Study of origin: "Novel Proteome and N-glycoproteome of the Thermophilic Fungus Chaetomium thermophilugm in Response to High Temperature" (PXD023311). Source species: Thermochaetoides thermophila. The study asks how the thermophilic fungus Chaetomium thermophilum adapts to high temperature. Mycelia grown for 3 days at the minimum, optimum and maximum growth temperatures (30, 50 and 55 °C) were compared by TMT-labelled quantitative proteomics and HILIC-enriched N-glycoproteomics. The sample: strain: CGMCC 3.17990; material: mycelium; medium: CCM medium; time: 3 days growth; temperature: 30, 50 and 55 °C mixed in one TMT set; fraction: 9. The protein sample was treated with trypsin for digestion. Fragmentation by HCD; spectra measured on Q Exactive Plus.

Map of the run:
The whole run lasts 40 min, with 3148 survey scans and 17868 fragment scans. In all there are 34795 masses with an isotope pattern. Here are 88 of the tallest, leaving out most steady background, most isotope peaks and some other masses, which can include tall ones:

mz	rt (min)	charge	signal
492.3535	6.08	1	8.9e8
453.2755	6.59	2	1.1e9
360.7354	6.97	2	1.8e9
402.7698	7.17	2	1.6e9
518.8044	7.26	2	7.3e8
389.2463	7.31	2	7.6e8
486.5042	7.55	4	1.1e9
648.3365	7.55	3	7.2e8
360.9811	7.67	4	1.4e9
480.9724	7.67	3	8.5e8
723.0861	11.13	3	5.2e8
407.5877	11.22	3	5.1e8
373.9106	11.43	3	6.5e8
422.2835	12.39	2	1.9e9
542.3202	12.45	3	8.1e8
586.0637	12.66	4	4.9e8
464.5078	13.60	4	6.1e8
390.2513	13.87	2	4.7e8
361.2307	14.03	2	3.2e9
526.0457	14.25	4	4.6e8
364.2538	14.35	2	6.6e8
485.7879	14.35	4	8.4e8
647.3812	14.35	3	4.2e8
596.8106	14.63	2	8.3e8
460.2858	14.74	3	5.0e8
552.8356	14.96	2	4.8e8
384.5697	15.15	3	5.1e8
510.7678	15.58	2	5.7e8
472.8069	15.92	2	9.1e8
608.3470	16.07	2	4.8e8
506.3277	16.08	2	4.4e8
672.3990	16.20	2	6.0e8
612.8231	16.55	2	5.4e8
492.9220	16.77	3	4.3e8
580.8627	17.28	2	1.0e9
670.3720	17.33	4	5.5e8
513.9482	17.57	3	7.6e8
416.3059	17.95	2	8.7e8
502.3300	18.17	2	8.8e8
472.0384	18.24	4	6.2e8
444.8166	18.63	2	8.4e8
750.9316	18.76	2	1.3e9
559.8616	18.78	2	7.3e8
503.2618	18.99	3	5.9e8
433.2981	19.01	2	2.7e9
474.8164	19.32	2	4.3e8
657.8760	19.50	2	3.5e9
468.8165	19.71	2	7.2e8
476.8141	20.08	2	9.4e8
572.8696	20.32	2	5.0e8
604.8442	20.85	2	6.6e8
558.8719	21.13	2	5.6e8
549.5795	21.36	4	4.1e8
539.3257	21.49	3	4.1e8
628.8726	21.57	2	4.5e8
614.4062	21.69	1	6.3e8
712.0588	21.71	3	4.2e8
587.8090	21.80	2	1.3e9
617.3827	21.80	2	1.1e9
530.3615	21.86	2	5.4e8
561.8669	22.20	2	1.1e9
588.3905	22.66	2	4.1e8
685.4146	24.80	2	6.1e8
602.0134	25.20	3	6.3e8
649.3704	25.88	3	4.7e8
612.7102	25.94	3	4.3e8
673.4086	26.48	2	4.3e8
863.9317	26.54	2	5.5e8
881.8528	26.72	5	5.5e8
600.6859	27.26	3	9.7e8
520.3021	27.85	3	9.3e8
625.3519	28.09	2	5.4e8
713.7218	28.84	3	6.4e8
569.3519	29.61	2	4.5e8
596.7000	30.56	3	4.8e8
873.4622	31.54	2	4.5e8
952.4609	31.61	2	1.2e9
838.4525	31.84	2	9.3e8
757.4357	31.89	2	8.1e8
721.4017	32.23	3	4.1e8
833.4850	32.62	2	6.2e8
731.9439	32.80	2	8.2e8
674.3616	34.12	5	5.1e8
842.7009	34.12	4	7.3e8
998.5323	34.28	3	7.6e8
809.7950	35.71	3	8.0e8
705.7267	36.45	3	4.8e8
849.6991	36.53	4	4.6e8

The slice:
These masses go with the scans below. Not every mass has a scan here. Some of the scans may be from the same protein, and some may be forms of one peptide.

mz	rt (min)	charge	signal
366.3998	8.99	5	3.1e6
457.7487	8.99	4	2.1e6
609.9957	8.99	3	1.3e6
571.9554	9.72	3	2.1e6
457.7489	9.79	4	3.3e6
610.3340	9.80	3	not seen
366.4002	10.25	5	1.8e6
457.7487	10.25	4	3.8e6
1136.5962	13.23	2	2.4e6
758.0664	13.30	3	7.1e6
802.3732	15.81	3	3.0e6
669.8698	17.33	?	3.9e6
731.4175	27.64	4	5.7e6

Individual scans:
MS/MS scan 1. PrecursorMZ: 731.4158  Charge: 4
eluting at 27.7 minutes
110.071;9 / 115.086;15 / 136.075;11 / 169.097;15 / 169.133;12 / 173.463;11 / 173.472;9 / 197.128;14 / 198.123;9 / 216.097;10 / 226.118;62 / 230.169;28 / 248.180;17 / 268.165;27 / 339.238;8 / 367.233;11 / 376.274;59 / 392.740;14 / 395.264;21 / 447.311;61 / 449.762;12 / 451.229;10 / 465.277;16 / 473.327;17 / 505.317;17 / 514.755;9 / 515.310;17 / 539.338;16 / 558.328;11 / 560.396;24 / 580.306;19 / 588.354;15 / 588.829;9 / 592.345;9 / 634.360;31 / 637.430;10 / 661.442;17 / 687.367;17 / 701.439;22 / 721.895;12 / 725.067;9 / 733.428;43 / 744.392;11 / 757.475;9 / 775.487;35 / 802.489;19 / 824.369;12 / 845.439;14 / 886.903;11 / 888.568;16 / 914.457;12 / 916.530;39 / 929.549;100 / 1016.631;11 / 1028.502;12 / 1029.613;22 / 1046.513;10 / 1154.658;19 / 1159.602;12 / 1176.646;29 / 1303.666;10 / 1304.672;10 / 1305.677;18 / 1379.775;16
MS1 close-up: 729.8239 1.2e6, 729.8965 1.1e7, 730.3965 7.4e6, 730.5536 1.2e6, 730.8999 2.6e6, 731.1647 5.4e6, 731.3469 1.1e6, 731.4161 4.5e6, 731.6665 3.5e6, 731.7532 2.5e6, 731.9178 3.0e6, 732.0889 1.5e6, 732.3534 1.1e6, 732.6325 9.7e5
Best candidate: [TMT6plex]-IASSITNLM[Oxidation]PAVVPQPQPVVEEK[TMT6plex] with an M+1 precursor, probability 99%
Peak labels: 376.274: y1 +K[TMT6plex]; 505.317: y2 +E; 634.360: y3 +E; 733.428: y4 +V; 929.549: y6 +PV; 465.277: y6++; 1154.658: y8 +PQ; 1379.775: y10 +PQ; 588.354: b4; 701.439: b5 +I; 802.489: b6 +T; 916.530: b7 +N; 1029.613: b8 +L; 1176.646: b9 +M[Oxidation]; 473.327: a3; 268.165: internal PAV; 367.233: internal PAVV; 451.229: internal PQPQ; 592.345: internal PAVVPQ; 230.169: whole tag

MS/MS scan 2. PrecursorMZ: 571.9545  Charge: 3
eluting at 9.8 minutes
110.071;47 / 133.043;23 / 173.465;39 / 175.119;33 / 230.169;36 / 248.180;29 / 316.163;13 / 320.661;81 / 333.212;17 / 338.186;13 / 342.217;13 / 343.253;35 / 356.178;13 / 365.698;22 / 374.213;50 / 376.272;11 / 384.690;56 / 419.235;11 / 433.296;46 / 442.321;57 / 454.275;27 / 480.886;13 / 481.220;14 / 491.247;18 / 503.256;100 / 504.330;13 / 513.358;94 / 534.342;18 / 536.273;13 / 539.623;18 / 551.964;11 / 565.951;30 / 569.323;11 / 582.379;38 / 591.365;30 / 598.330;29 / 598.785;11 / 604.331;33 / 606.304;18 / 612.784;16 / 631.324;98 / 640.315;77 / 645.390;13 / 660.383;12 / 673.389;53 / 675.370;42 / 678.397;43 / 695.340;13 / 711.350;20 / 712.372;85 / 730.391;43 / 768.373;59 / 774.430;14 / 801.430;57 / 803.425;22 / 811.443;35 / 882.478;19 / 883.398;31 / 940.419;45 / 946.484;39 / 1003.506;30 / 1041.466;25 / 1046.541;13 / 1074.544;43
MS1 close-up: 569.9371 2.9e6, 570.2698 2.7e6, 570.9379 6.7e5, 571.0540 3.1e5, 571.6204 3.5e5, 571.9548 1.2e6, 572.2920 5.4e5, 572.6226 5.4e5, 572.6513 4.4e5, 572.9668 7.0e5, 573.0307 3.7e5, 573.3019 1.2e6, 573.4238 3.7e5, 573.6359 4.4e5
Best candidate: [TMT6plex]-IVAC[Carbamidomethyl]TGDGAHQ[Deamidated]AQR, probability 95%; or [TMT6plex]-IVAC[Carbamidomethyl]TGDGAHQAQ[Deamidated]R, probability 5%
Too few site-determining ions to place the modification firmly.
Peak labels for the first candidate: 175.119: y1 +R; 374.213: y3 +AQ; 503.256: y4 +Q[Deamidated]; 640.315: y5 +H; 320.661: y5++; 711.350: y6 +A; 356.178: y6++; 768.373: y7 +G; 384.690: y7++; 883.398: y8 +D; 940.419: y9 +G; 1041.466: y10 +T; 343.253: b1 +[TMT6plex]-I; 442.321: b2 +V; 513.358: b3 +A; 673.389: b4 +C[Carbamidomethyl]; 774.430: b5 +T; 946.484: b7 +GD; 1003.506: b8 +G; 1074.544: b9 +A; 606.304: b10++ +H; 645.390: a4; 1046.541: a9; 565.951: precursor-H2O+++; 110.071: imm H; 133.043: imm C(cam); 230.169: whole tag

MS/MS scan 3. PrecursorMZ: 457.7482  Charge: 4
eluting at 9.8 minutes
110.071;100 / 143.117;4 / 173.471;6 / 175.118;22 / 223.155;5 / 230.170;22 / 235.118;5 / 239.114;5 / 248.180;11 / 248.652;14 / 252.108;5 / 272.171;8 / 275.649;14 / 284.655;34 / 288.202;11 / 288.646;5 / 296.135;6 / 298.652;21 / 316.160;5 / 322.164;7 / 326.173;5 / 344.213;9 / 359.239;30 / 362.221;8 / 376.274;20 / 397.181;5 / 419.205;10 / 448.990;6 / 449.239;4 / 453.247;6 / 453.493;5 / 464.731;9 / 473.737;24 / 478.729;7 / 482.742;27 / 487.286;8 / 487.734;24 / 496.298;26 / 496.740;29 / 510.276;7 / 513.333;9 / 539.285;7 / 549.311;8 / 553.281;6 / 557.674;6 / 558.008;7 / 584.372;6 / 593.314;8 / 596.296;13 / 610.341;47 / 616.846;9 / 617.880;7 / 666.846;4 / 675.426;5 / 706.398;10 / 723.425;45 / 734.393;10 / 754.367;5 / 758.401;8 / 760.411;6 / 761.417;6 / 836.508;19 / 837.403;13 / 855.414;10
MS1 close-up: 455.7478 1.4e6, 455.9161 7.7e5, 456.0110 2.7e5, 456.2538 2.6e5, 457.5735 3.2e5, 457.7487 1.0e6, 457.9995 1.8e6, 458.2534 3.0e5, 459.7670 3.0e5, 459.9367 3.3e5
Best candidate: [TMT6plex]-NN[Deamidated]HTGTHILNHALR, probability 80%; or [TMT6plex]-N[Deamidated]NHTGTHILNHALR, probability 15%
Too few site-determining ions to place the modification firmly.
Peak labels for the first candidate: 175.118: y1 +R; 288.202: y2 +L; 359.239: y3 +A; 496.298: y4 +H; 248.652: y4++; 610.341: y5 +N; 723.425: y6 +L; 836.508: y7 +I; 487.286: y8++ +H; 616.846: y11++ +TGT; 344.213: b1 +[TMT6plex]-N; 596.296: b3 +N[Deamidated]H; 298.652: b3++; 754.367: b5 +TG; 855.414: b6 +T; 496.740: b7++ +H; 553.281: b8++ +I; 666.846: b10++ +LN; 593.314: y5-NH3; 706.398: y6-NH3; 837.403: b6-H2O; 419.205: b6-H2O++; 487.734: b7-H2O++; 453.247: precursor-H2O++++; 453.493: precursor-NH3++++; 239.114: internal HT; 252.108: internal NH; 296.135: internal HTG; 397.181: internal HTGT; 110.071: imm H; 230.170: whole tag

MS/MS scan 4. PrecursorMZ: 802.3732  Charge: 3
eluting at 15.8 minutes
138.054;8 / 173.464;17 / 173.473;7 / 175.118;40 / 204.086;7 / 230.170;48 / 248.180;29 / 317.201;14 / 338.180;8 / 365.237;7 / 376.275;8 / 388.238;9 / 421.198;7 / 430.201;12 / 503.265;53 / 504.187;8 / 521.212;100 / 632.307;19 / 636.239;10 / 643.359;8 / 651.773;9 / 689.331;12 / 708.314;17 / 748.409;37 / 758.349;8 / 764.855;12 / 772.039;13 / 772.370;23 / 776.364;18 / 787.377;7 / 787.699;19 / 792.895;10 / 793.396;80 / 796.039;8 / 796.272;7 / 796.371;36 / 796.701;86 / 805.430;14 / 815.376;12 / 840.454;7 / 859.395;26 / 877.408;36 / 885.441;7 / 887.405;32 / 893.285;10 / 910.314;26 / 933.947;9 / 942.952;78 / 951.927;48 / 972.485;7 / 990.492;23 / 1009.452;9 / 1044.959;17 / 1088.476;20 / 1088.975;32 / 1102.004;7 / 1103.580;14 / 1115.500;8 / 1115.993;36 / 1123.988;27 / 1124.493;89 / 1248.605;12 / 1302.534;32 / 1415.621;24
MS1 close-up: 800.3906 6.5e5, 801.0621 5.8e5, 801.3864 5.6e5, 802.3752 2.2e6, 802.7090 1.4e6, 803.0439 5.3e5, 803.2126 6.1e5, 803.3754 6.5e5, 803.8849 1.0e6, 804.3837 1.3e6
Best candidate: no reliable match

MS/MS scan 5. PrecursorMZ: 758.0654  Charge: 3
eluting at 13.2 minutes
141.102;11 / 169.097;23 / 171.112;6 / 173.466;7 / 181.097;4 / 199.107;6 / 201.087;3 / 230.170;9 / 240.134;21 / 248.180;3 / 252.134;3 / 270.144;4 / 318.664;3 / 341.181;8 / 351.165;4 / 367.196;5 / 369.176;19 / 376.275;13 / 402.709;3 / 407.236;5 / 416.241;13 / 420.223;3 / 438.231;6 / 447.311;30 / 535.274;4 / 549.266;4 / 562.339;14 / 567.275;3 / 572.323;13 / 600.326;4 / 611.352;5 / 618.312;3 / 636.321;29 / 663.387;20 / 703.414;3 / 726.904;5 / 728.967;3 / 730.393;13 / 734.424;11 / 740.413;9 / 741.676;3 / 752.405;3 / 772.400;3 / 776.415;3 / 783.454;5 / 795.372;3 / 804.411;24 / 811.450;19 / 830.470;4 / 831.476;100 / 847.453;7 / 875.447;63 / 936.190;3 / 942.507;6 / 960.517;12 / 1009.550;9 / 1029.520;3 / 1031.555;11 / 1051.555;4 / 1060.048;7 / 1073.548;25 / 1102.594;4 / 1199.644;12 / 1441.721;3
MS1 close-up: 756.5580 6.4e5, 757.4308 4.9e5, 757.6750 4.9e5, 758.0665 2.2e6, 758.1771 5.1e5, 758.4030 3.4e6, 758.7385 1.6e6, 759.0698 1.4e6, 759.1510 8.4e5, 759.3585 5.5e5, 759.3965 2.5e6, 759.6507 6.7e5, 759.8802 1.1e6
Best candidate: [TMT6plex]-SM[Oxidation]ATPAAPTPAAEPATDAK[TMT6plex], probability 99%
Peak labels: 376.275: y1 +K[TMT6plex]; 447.311: y2 +A; 562.339: y3 +D; 663.387: y4 +T; 734.424: y5 +A; 831.476: y6 +P; 416.241: y6++; 960.517: y7 +E; 1031.555: y8 +A; 1102.594: y9 +A; 1199.644: y10 +P; 600.326: y10++; 535.274: b3 +[TMT6plex]-SM[Oxidation]A; 636.321: b4 +T; 804.411: b6 +PA; 875.447: b7 +A; 1073.548: b9 +PT; 1441.721: b13; 407.236: y6-H2O++; 942.507: y7-H2O; 572.323: b4-CH4SO; 618.312: b4-H2O; 740.413: b6-CH4SO; 811.450: b7-CH4SO; 1009.550: b9-CH4SO; 776.415: a6; 847.453: a7; 141.102: internal PA-CO; 169.097: internal PA; 171.112: internal TP-CO; 181.097: internal TP-H2O; 199.107: internal TP; 201.087: internal AE; 240.134: internal PAA; 252.134: internal ATP-H2O; 270.144: internal ATP; 341.181: internal ATPA; 367.196: internal APTP; 369.176: internal PAAE; 438.231: internal PAAPT; 567.275: internal PTPAAE; 230.170: whole tag

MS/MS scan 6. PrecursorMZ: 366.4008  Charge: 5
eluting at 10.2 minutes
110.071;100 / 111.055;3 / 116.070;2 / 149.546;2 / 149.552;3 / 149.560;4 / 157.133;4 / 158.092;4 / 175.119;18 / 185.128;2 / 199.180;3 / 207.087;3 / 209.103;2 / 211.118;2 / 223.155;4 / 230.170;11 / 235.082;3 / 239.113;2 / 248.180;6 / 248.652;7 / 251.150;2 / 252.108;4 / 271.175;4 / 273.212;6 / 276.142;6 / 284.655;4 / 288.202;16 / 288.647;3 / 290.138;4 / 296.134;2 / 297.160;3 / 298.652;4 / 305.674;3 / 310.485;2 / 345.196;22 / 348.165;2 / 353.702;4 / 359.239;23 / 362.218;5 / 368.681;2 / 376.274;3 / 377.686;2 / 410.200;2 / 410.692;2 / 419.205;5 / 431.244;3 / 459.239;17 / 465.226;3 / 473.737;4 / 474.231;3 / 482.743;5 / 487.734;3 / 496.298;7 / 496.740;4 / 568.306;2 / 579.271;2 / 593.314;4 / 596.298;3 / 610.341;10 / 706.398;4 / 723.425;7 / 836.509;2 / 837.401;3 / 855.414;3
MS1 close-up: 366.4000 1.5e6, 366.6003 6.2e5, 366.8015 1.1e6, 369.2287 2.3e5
Best candidate: [TMT6plex]-N[Deamidated]NHTGTHILNHALR, probability 95%
Peak labels: 175.119: y1 +R; 288.202: y2 +L; 359.239: y3 +A; 496.298: y4 +H; 248.652: y4++; 610.341: y5 +N; 305.674: y5++; 723.425: y6 +L; 362.218: y6++; 836.509: y7 +I; 345.196: b1 +[TMT6plex]-N[Deamidated]; 459.239: b2 +N; 596.298: b3 +H; 298.652: b3++; 377.686: b5++ +TG; 855.414: b6 +T; 496.740: b7++ +H; 158.092: y1-NH3; 271.175: y2-NH3; 593.314: y5-NH3; 297.160: y5-NH3++; 706.398: y6-NH3; 353.702: y6-NH3++; 579.271: b3-NH3; 290.138: b3-NH3++; 368.681: b5-H2O++; 837.401: b6-H2O; 419.205: b6-H2O++; 487.734: b7-H2O++; 431.244: a2; 568.306: a3; 157.133: internal AL-CO; 185.128: internal AL; 209.103: internal HA; 211.118: internal HT-CO; 223.155: internal HI-CO; 239.113: internal HT; 251.150: internal HI; 252.108: internal NH; 296.134: internal HTG; 110.071: imm H; 230.170: whole tag

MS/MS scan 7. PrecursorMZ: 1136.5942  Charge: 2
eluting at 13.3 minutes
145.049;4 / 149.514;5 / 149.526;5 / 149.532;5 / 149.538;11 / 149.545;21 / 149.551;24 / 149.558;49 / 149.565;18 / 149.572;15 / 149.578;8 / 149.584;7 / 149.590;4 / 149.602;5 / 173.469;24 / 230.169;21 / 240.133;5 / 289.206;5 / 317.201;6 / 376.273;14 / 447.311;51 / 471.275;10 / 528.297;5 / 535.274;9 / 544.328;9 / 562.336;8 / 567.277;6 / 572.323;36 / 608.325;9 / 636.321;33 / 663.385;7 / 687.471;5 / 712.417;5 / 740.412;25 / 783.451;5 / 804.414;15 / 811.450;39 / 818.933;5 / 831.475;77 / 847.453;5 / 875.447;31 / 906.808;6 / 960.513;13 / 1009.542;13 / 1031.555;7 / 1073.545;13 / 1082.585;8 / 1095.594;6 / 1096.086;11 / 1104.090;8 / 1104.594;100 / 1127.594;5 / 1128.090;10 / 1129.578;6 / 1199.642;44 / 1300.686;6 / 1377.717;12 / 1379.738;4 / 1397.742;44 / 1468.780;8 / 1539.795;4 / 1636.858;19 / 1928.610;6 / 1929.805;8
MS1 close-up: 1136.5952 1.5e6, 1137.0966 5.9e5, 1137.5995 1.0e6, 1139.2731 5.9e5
The same neutral mass as scan 5, at another charge and at about the same time. The peaks in common include that scan's y1, y2, y3, y4, y6, y7, y8 and y10.
Best candidate: [TMT6plex]-SM[Oxidation]ATPAAPTPAAEPATDAK[TMT6plex], probability 99%
Peak labels: 376.273: y1 +K[TMT6plex]; 447.311: y2 +A; 562.336: y3 +D; 663.385: y4 +T; 831.475: y6 +PA; 960.513: y7 +E; 1031.555: y8 +A; 1199.642: y10 +PA; 1300.686: y11 +T; 1397.742: y12 +P; 1468.780: y13 +A; 1636.858: y15 +PA; 818.933: y15++; 317.201: b1 +[TMT6plex]-S; 535.274: b3 +M[Oxidation]A; 636.321: b4 +T; 804.414: b6 +PA; 875.447: b7 +A; 1073.545: b9 +PT; 544.328: y3-H2O; 1379.738: y12-H2O; 471.275: b3-CH4SO; 572.323: b4-CH4SO; 740.412: b6-CH4SO; 811.450: b7-CH4SO; 1009.542: b9-CH4SO; 1377.717: b13-CH4SO; 289.206: a1; 608.325: a4; 847.453: a7; 1104.594: precursor-CH4SO++; 1127.594: precursor-H2O++; 1128.090: precursor-NH3++; 240.133: internal PAA; 567.277: internal PTPAAE; 230.169: whole tag

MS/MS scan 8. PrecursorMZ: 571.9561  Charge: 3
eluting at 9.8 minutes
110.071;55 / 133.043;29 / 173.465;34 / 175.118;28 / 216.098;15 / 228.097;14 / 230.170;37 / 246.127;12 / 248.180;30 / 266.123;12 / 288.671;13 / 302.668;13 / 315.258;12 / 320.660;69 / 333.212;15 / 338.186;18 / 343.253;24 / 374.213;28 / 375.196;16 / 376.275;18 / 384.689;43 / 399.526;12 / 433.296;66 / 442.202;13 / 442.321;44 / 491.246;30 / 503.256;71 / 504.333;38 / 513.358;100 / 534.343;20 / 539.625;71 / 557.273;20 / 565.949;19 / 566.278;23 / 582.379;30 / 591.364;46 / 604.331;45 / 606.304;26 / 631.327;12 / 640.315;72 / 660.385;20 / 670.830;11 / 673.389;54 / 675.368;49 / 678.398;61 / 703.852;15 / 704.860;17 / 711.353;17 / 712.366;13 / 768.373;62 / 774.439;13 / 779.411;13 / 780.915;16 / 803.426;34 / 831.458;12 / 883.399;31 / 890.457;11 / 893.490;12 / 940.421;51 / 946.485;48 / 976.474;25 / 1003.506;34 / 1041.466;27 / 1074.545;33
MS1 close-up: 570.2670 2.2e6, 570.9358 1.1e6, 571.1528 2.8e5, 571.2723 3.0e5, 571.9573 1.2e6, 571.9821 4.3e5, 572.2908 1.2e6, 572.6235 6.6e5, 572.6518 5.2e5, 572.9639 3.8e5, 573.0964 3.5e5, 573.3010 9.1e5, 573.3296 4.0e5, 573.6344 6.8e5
Same precursor as scan 2 and at about the same time. Recurring here: scan 2's y5, y5++, y6, y7, y7++, y8, y9 and y10.
Best candidate: [TMT6plex]-IVAC[Carbamidomethyl]TGDGAHQ[Deamidated]AQR, probability 75%; or [TMT6plex]-IVAC[Carbamidomethyl]TGDGAHQAQ[Deamidated]R, probability 25%
Too few site-determining ions to place the modification firmly.
Peak labels for the first candidate: 175.118: y1 +R; 374.213: y3 +AQ; 503.256: y4 +Q[Deamidated]; 640.315: y5 +H; 320.660: y5++; 711.353: y6 +A; 768.373: y7 +G; 384.689: y7++; 883.399: y8 +D; 442.202: y8++; 940.421: y9 +G; 1041.466: y10 +T; 343.253: b1 +[TMT6plex]-I; 442.321: b2 +V; 513.358: b3 +A; 673.389: b4 +C[Carbamidomethyl]; 774.439: b5 +T; 831.458: b6 +G; 946.485: b7 +D; 1003.506: b8 +G; 1074.545: b9 +A; 606.304: b10++ +H; 670.830: b11++ +Q[Deamidated]; 315.258: a1; 565.949: precursor-H2O+++; 566.278: precursor-NH3+++; 266.123: internal GAH; 110.071: imm H; 133.043: imm C(cam); 230.170: whole tag

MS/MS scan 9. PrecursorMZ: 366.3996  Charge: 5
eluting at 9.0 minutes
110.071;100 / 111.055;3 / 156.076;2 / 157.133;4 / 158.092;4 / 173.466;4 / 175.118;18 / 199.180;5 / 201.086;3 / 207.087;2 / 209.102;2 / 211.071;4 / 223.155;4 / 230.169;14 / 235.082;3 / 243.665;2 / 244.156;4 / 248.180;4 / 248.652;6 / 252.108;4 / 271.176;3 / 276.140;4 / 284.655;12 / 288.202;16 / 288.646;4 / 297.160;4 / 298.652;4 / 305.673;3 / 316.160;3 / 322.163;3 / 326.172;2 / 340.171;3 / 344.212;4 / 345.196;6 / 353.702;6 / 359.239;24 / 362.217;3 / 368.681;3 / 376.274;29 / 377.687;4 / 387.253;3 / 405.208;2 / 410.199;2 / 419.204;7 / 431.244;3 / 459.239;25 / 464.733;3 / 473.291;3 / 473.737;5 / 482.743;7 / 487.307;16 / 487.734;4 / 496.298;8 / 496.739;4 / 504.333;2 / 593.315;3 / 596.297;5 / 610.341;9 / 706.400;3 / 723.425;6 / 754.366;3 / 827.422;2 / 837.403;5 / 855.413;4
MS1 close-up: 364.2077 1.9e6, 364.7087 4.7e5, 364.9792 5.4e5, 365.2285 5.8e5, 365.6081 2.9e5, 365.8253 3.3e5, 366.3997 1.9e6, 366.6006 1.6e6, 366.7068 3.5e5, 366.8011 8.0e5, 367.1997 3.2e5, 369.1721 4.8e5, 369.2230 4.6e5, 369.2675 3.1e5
The same precursor as scan 6. The peaks in common include that scan's y2, y3, y4, y4++, y5, y5++, y6 and y6++.
Best candidate: [TMT6plex]-N[Deamidated]NHTGTHILNHALR, probability 70%; or [TMT6plex]-NN[Deamidated]HTGTHILNHALR, probability 25%
Too few site-determining ions to place the modification firmly.
Peak labels for the first candidate: 175.118: y1 +R; 288.202: y2 +L; 359.239: y3 +A; 496.298: y4 +H; 248.652: y4++; 610.341: y5 +N; 305.673: y5++; 723.425: y6 +L; 362.217: y6++; 345.196: b1 +[TMT6plex]-N[Deamidated]; 459.239: b2 +N; 596.297: b3 +H; 298.652: b3++; 754.366: b5 +TG; 377.687: b5++; 855.413: b6 +T; 496.739: b7++ +H; 158.092: y1-NH3; 271.176: y2-NH3; 593.315: y5-NH3; 297.160: y5-NH3++; 706.400: y6-NH3; 353.702: y6-NH3++; 340.171: b4-H2O++; 368.681: b5-H2O++; 837.403: b6-H2O; 419.204: b6-H2O++; 487.734: b7-H2O++; 431.244: a2; 827.422: a6; 209.102: internal HA; 252.108: internal NH; 110.071: imm H; 230.169: whole tag

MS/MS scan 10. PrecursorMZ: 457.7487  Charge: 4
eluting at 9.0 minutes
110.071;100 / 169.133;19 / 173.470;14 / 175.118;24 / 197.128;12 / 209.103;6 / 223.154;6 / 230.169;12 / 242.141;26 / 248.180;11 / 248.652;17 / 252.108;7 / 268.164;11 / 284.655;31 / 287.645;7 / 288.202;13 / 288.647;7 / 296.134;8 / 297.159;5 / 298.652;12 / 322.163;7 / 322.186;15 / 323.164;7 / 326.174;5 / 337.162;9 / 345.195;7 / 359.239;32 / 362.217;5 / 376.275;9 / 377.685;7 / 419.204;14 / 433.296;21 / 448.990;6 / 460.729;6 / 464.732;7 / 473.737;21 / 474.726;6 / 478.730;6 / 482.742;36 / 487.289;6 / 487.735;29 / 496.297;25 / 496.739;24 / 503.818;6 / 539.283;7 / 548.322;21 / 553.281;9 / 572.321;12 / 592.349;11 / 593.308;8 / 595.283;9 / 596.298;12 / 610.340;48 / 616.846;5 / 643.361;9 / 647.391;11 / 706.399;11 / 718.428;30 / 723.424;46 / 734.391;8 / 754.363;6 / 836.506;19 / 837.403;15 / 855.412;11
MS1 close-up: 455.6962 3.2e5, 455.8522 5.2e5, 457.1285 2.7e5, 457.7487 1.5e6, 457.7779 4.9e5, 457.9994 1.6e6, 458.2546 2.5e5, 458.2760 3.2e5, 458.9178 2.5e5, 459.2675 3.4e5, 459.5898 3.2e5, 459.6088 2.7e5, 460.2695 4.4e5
Same neutral mass as scan 6, at another charge. Shared peaks include that scan's y2, y3, y4, y4++, y5, y6, y6++ and y7.
Best candidate: [TMT6plex]-N[Deamidated]NHTGTHILNHALR, probability 95%
Peak labels: 175.118: y1 +R; 288.202: y2 +L; 359.239: y3 +A; 496.297: y4 +H; 248.652: y4++; 610.340: y5 +N; 723.424: y6 +L; 362.217: y6++; 836.506: y7 +I; 487.289: y8++ +H; 616.846: y11++ +TGT; 345.195: b1 +[TMT6plex]-N[Deamidated]; 596.298: b3 +NH; 298.652: b3++; 754.363: b5 +TG; 377.685: b5++; 855.412: b6 +T; 496.739: b7++ +H; 553.281: b8++ +I; 593.308: y5-NH3; 297.159: y5-NH3++; 706.399: y6-NH3; 837.403: b6-H2O; 419.204: b6-H2O++; 487.735: b7-H2O++; 209.103: internal HA; 252.108: internal NH; 296.134: internal HTG; 322.186: internal HAL; 110.071: imm H; 230.169: whole tag

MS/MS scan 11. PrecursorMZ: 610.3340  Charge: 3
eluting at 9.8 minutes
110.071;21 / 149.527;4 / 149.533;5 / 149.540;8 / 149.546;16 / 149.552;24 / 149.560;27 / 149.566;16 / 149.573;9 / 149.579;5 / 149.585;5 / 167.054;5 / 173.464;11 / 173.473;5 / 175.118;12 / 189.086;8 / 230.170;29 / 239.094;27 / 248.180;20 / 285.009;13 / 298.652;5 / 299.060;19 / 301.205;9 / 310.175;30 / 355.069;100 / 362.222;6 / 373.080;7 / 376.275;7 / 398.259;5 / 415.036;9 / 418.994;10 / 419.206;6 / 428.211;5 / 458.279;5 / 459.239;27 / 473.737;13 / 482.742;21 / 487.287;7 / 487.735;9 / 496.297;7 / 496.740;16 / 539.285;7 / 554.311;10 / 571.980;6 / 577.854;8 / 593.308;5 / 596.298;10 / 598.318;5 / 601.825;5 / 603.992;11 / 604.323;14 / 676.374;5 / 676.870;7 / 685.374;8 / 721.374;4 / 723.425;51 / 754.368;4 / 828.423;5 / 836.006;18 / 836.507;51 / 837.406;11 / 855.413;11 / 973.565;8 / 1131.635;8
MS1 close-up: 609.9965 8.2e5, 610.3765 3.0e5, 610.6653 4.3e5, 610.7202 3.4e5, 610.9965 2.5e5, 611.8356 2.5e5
Best candidate: [TMT6plex]-NN[Deamidated]HTGTHILNHALR with an M+1 precursor, probability 55%; or [TMT6plex]-N[Deamidated]NHTGTHILNHALR with an M+1 precursor, probability 35%
Peak labels for the first candidate: 175.118: y1 +R; 496.297: y4 +HAL; 723.425: y6 +LN; 836.507: y7 +I; 973.565: y8 +H; 487.287: y8++; 1131.635: y10 +GT; 685.374: y12++ +HT; 459.239: b2 +[TMT6plex]-NN[Deamidated]; 596.298: b3 +H; 298.652: b3++; 754.368: b5 +TG; 855.413: b6 +T; 428.211: b6++; 496.740: b7++ +H; 593.308: y5-NH3; 676.374: y12-H2O++; 837.406: b6-H2O; 419.206: b6-H2O++; 487.735: b7-H2O++; 603.992: precursor-H2O+++; 604.323: precursor-NH3+++; 110.071: imm H; 230.170: whole tag; 676.870: y12-H2O++ M+1

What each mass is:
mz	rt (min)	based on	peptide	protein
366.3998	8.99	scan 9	[TMT6plex]-N[Deamidated]NHTGTHILNHALR (site uncertain)	ALA1
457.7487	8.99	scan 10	[TMT6plex]-N[Deamidated]NHTGTHILNHALR	ALA1
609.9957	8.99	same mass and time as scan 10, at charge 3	[TMT6plex]-N[Deamidated]NHTGTHILNHALR	ALA1
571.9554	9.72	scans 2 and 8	[TMT6plex]-IVAC[Carbamidomethyl]TGDGAHQ[Deamidated]AQR (site uncertain)	ALA1
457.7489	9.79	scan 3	[TMT6plex]-NN[Deamidated]HTGTHILNHALR (site uncertain)	ALA1
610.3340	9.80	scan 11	[TMT6plex]-NN[Deamidated]HTGTHILNHALR with an M+1 precursor (uncertain)	ALA1
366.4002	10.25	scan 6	[TMT6plex]-N[Deamidated]NHTGTHILNHALR	ALA1
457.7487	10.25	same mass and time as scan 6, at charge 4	[TMT6plex]-N[Deamidated]NHTGTHILNHALR	ALA1
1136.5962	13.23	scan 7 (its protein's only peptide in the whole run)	[TMT6plex]-SM[Oxidation]ATPAAPTPAAEPATDAK[TMT6plex]	Putative high mobility group protein (G0SF24) (rests on one peptide)
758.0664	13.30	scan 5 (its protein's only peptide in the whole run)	[TMT6plex]-SM[Oxidation]ATPAAPTPAAEPATDAK[TMT6plex]	Putative high mobility group protein (G0SF24) (rests on one peptide)
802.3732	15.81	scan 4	unknown	-
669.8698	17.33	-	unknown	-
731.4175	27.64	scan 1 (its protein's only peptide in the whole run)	[TMT6plex]-IASSITNLM[Oxidation]PAVVPQPQPVVEEK[TMT6plex] with an M+1 precursor	Putative high mobility group protein (G0SF24) (rests on one peptide)

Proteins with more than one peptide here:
- Scans 1, 5 and 7: 2 peptides of Putative high mobility group protein (CTHT_0060550, G0SF24, Chaetomium thermophilum). These scans cover residues 102-124 and 306-324 of its 362 residues.
- Scans 2, 3, 6, 8, 9, 10 and 11: 2 peptides of Alanine--tRNA ligase (ALA1, G0SF58, Chaetomium thermophilum). These scans cover residues 743-756 and 893-906 of its 1105 residues.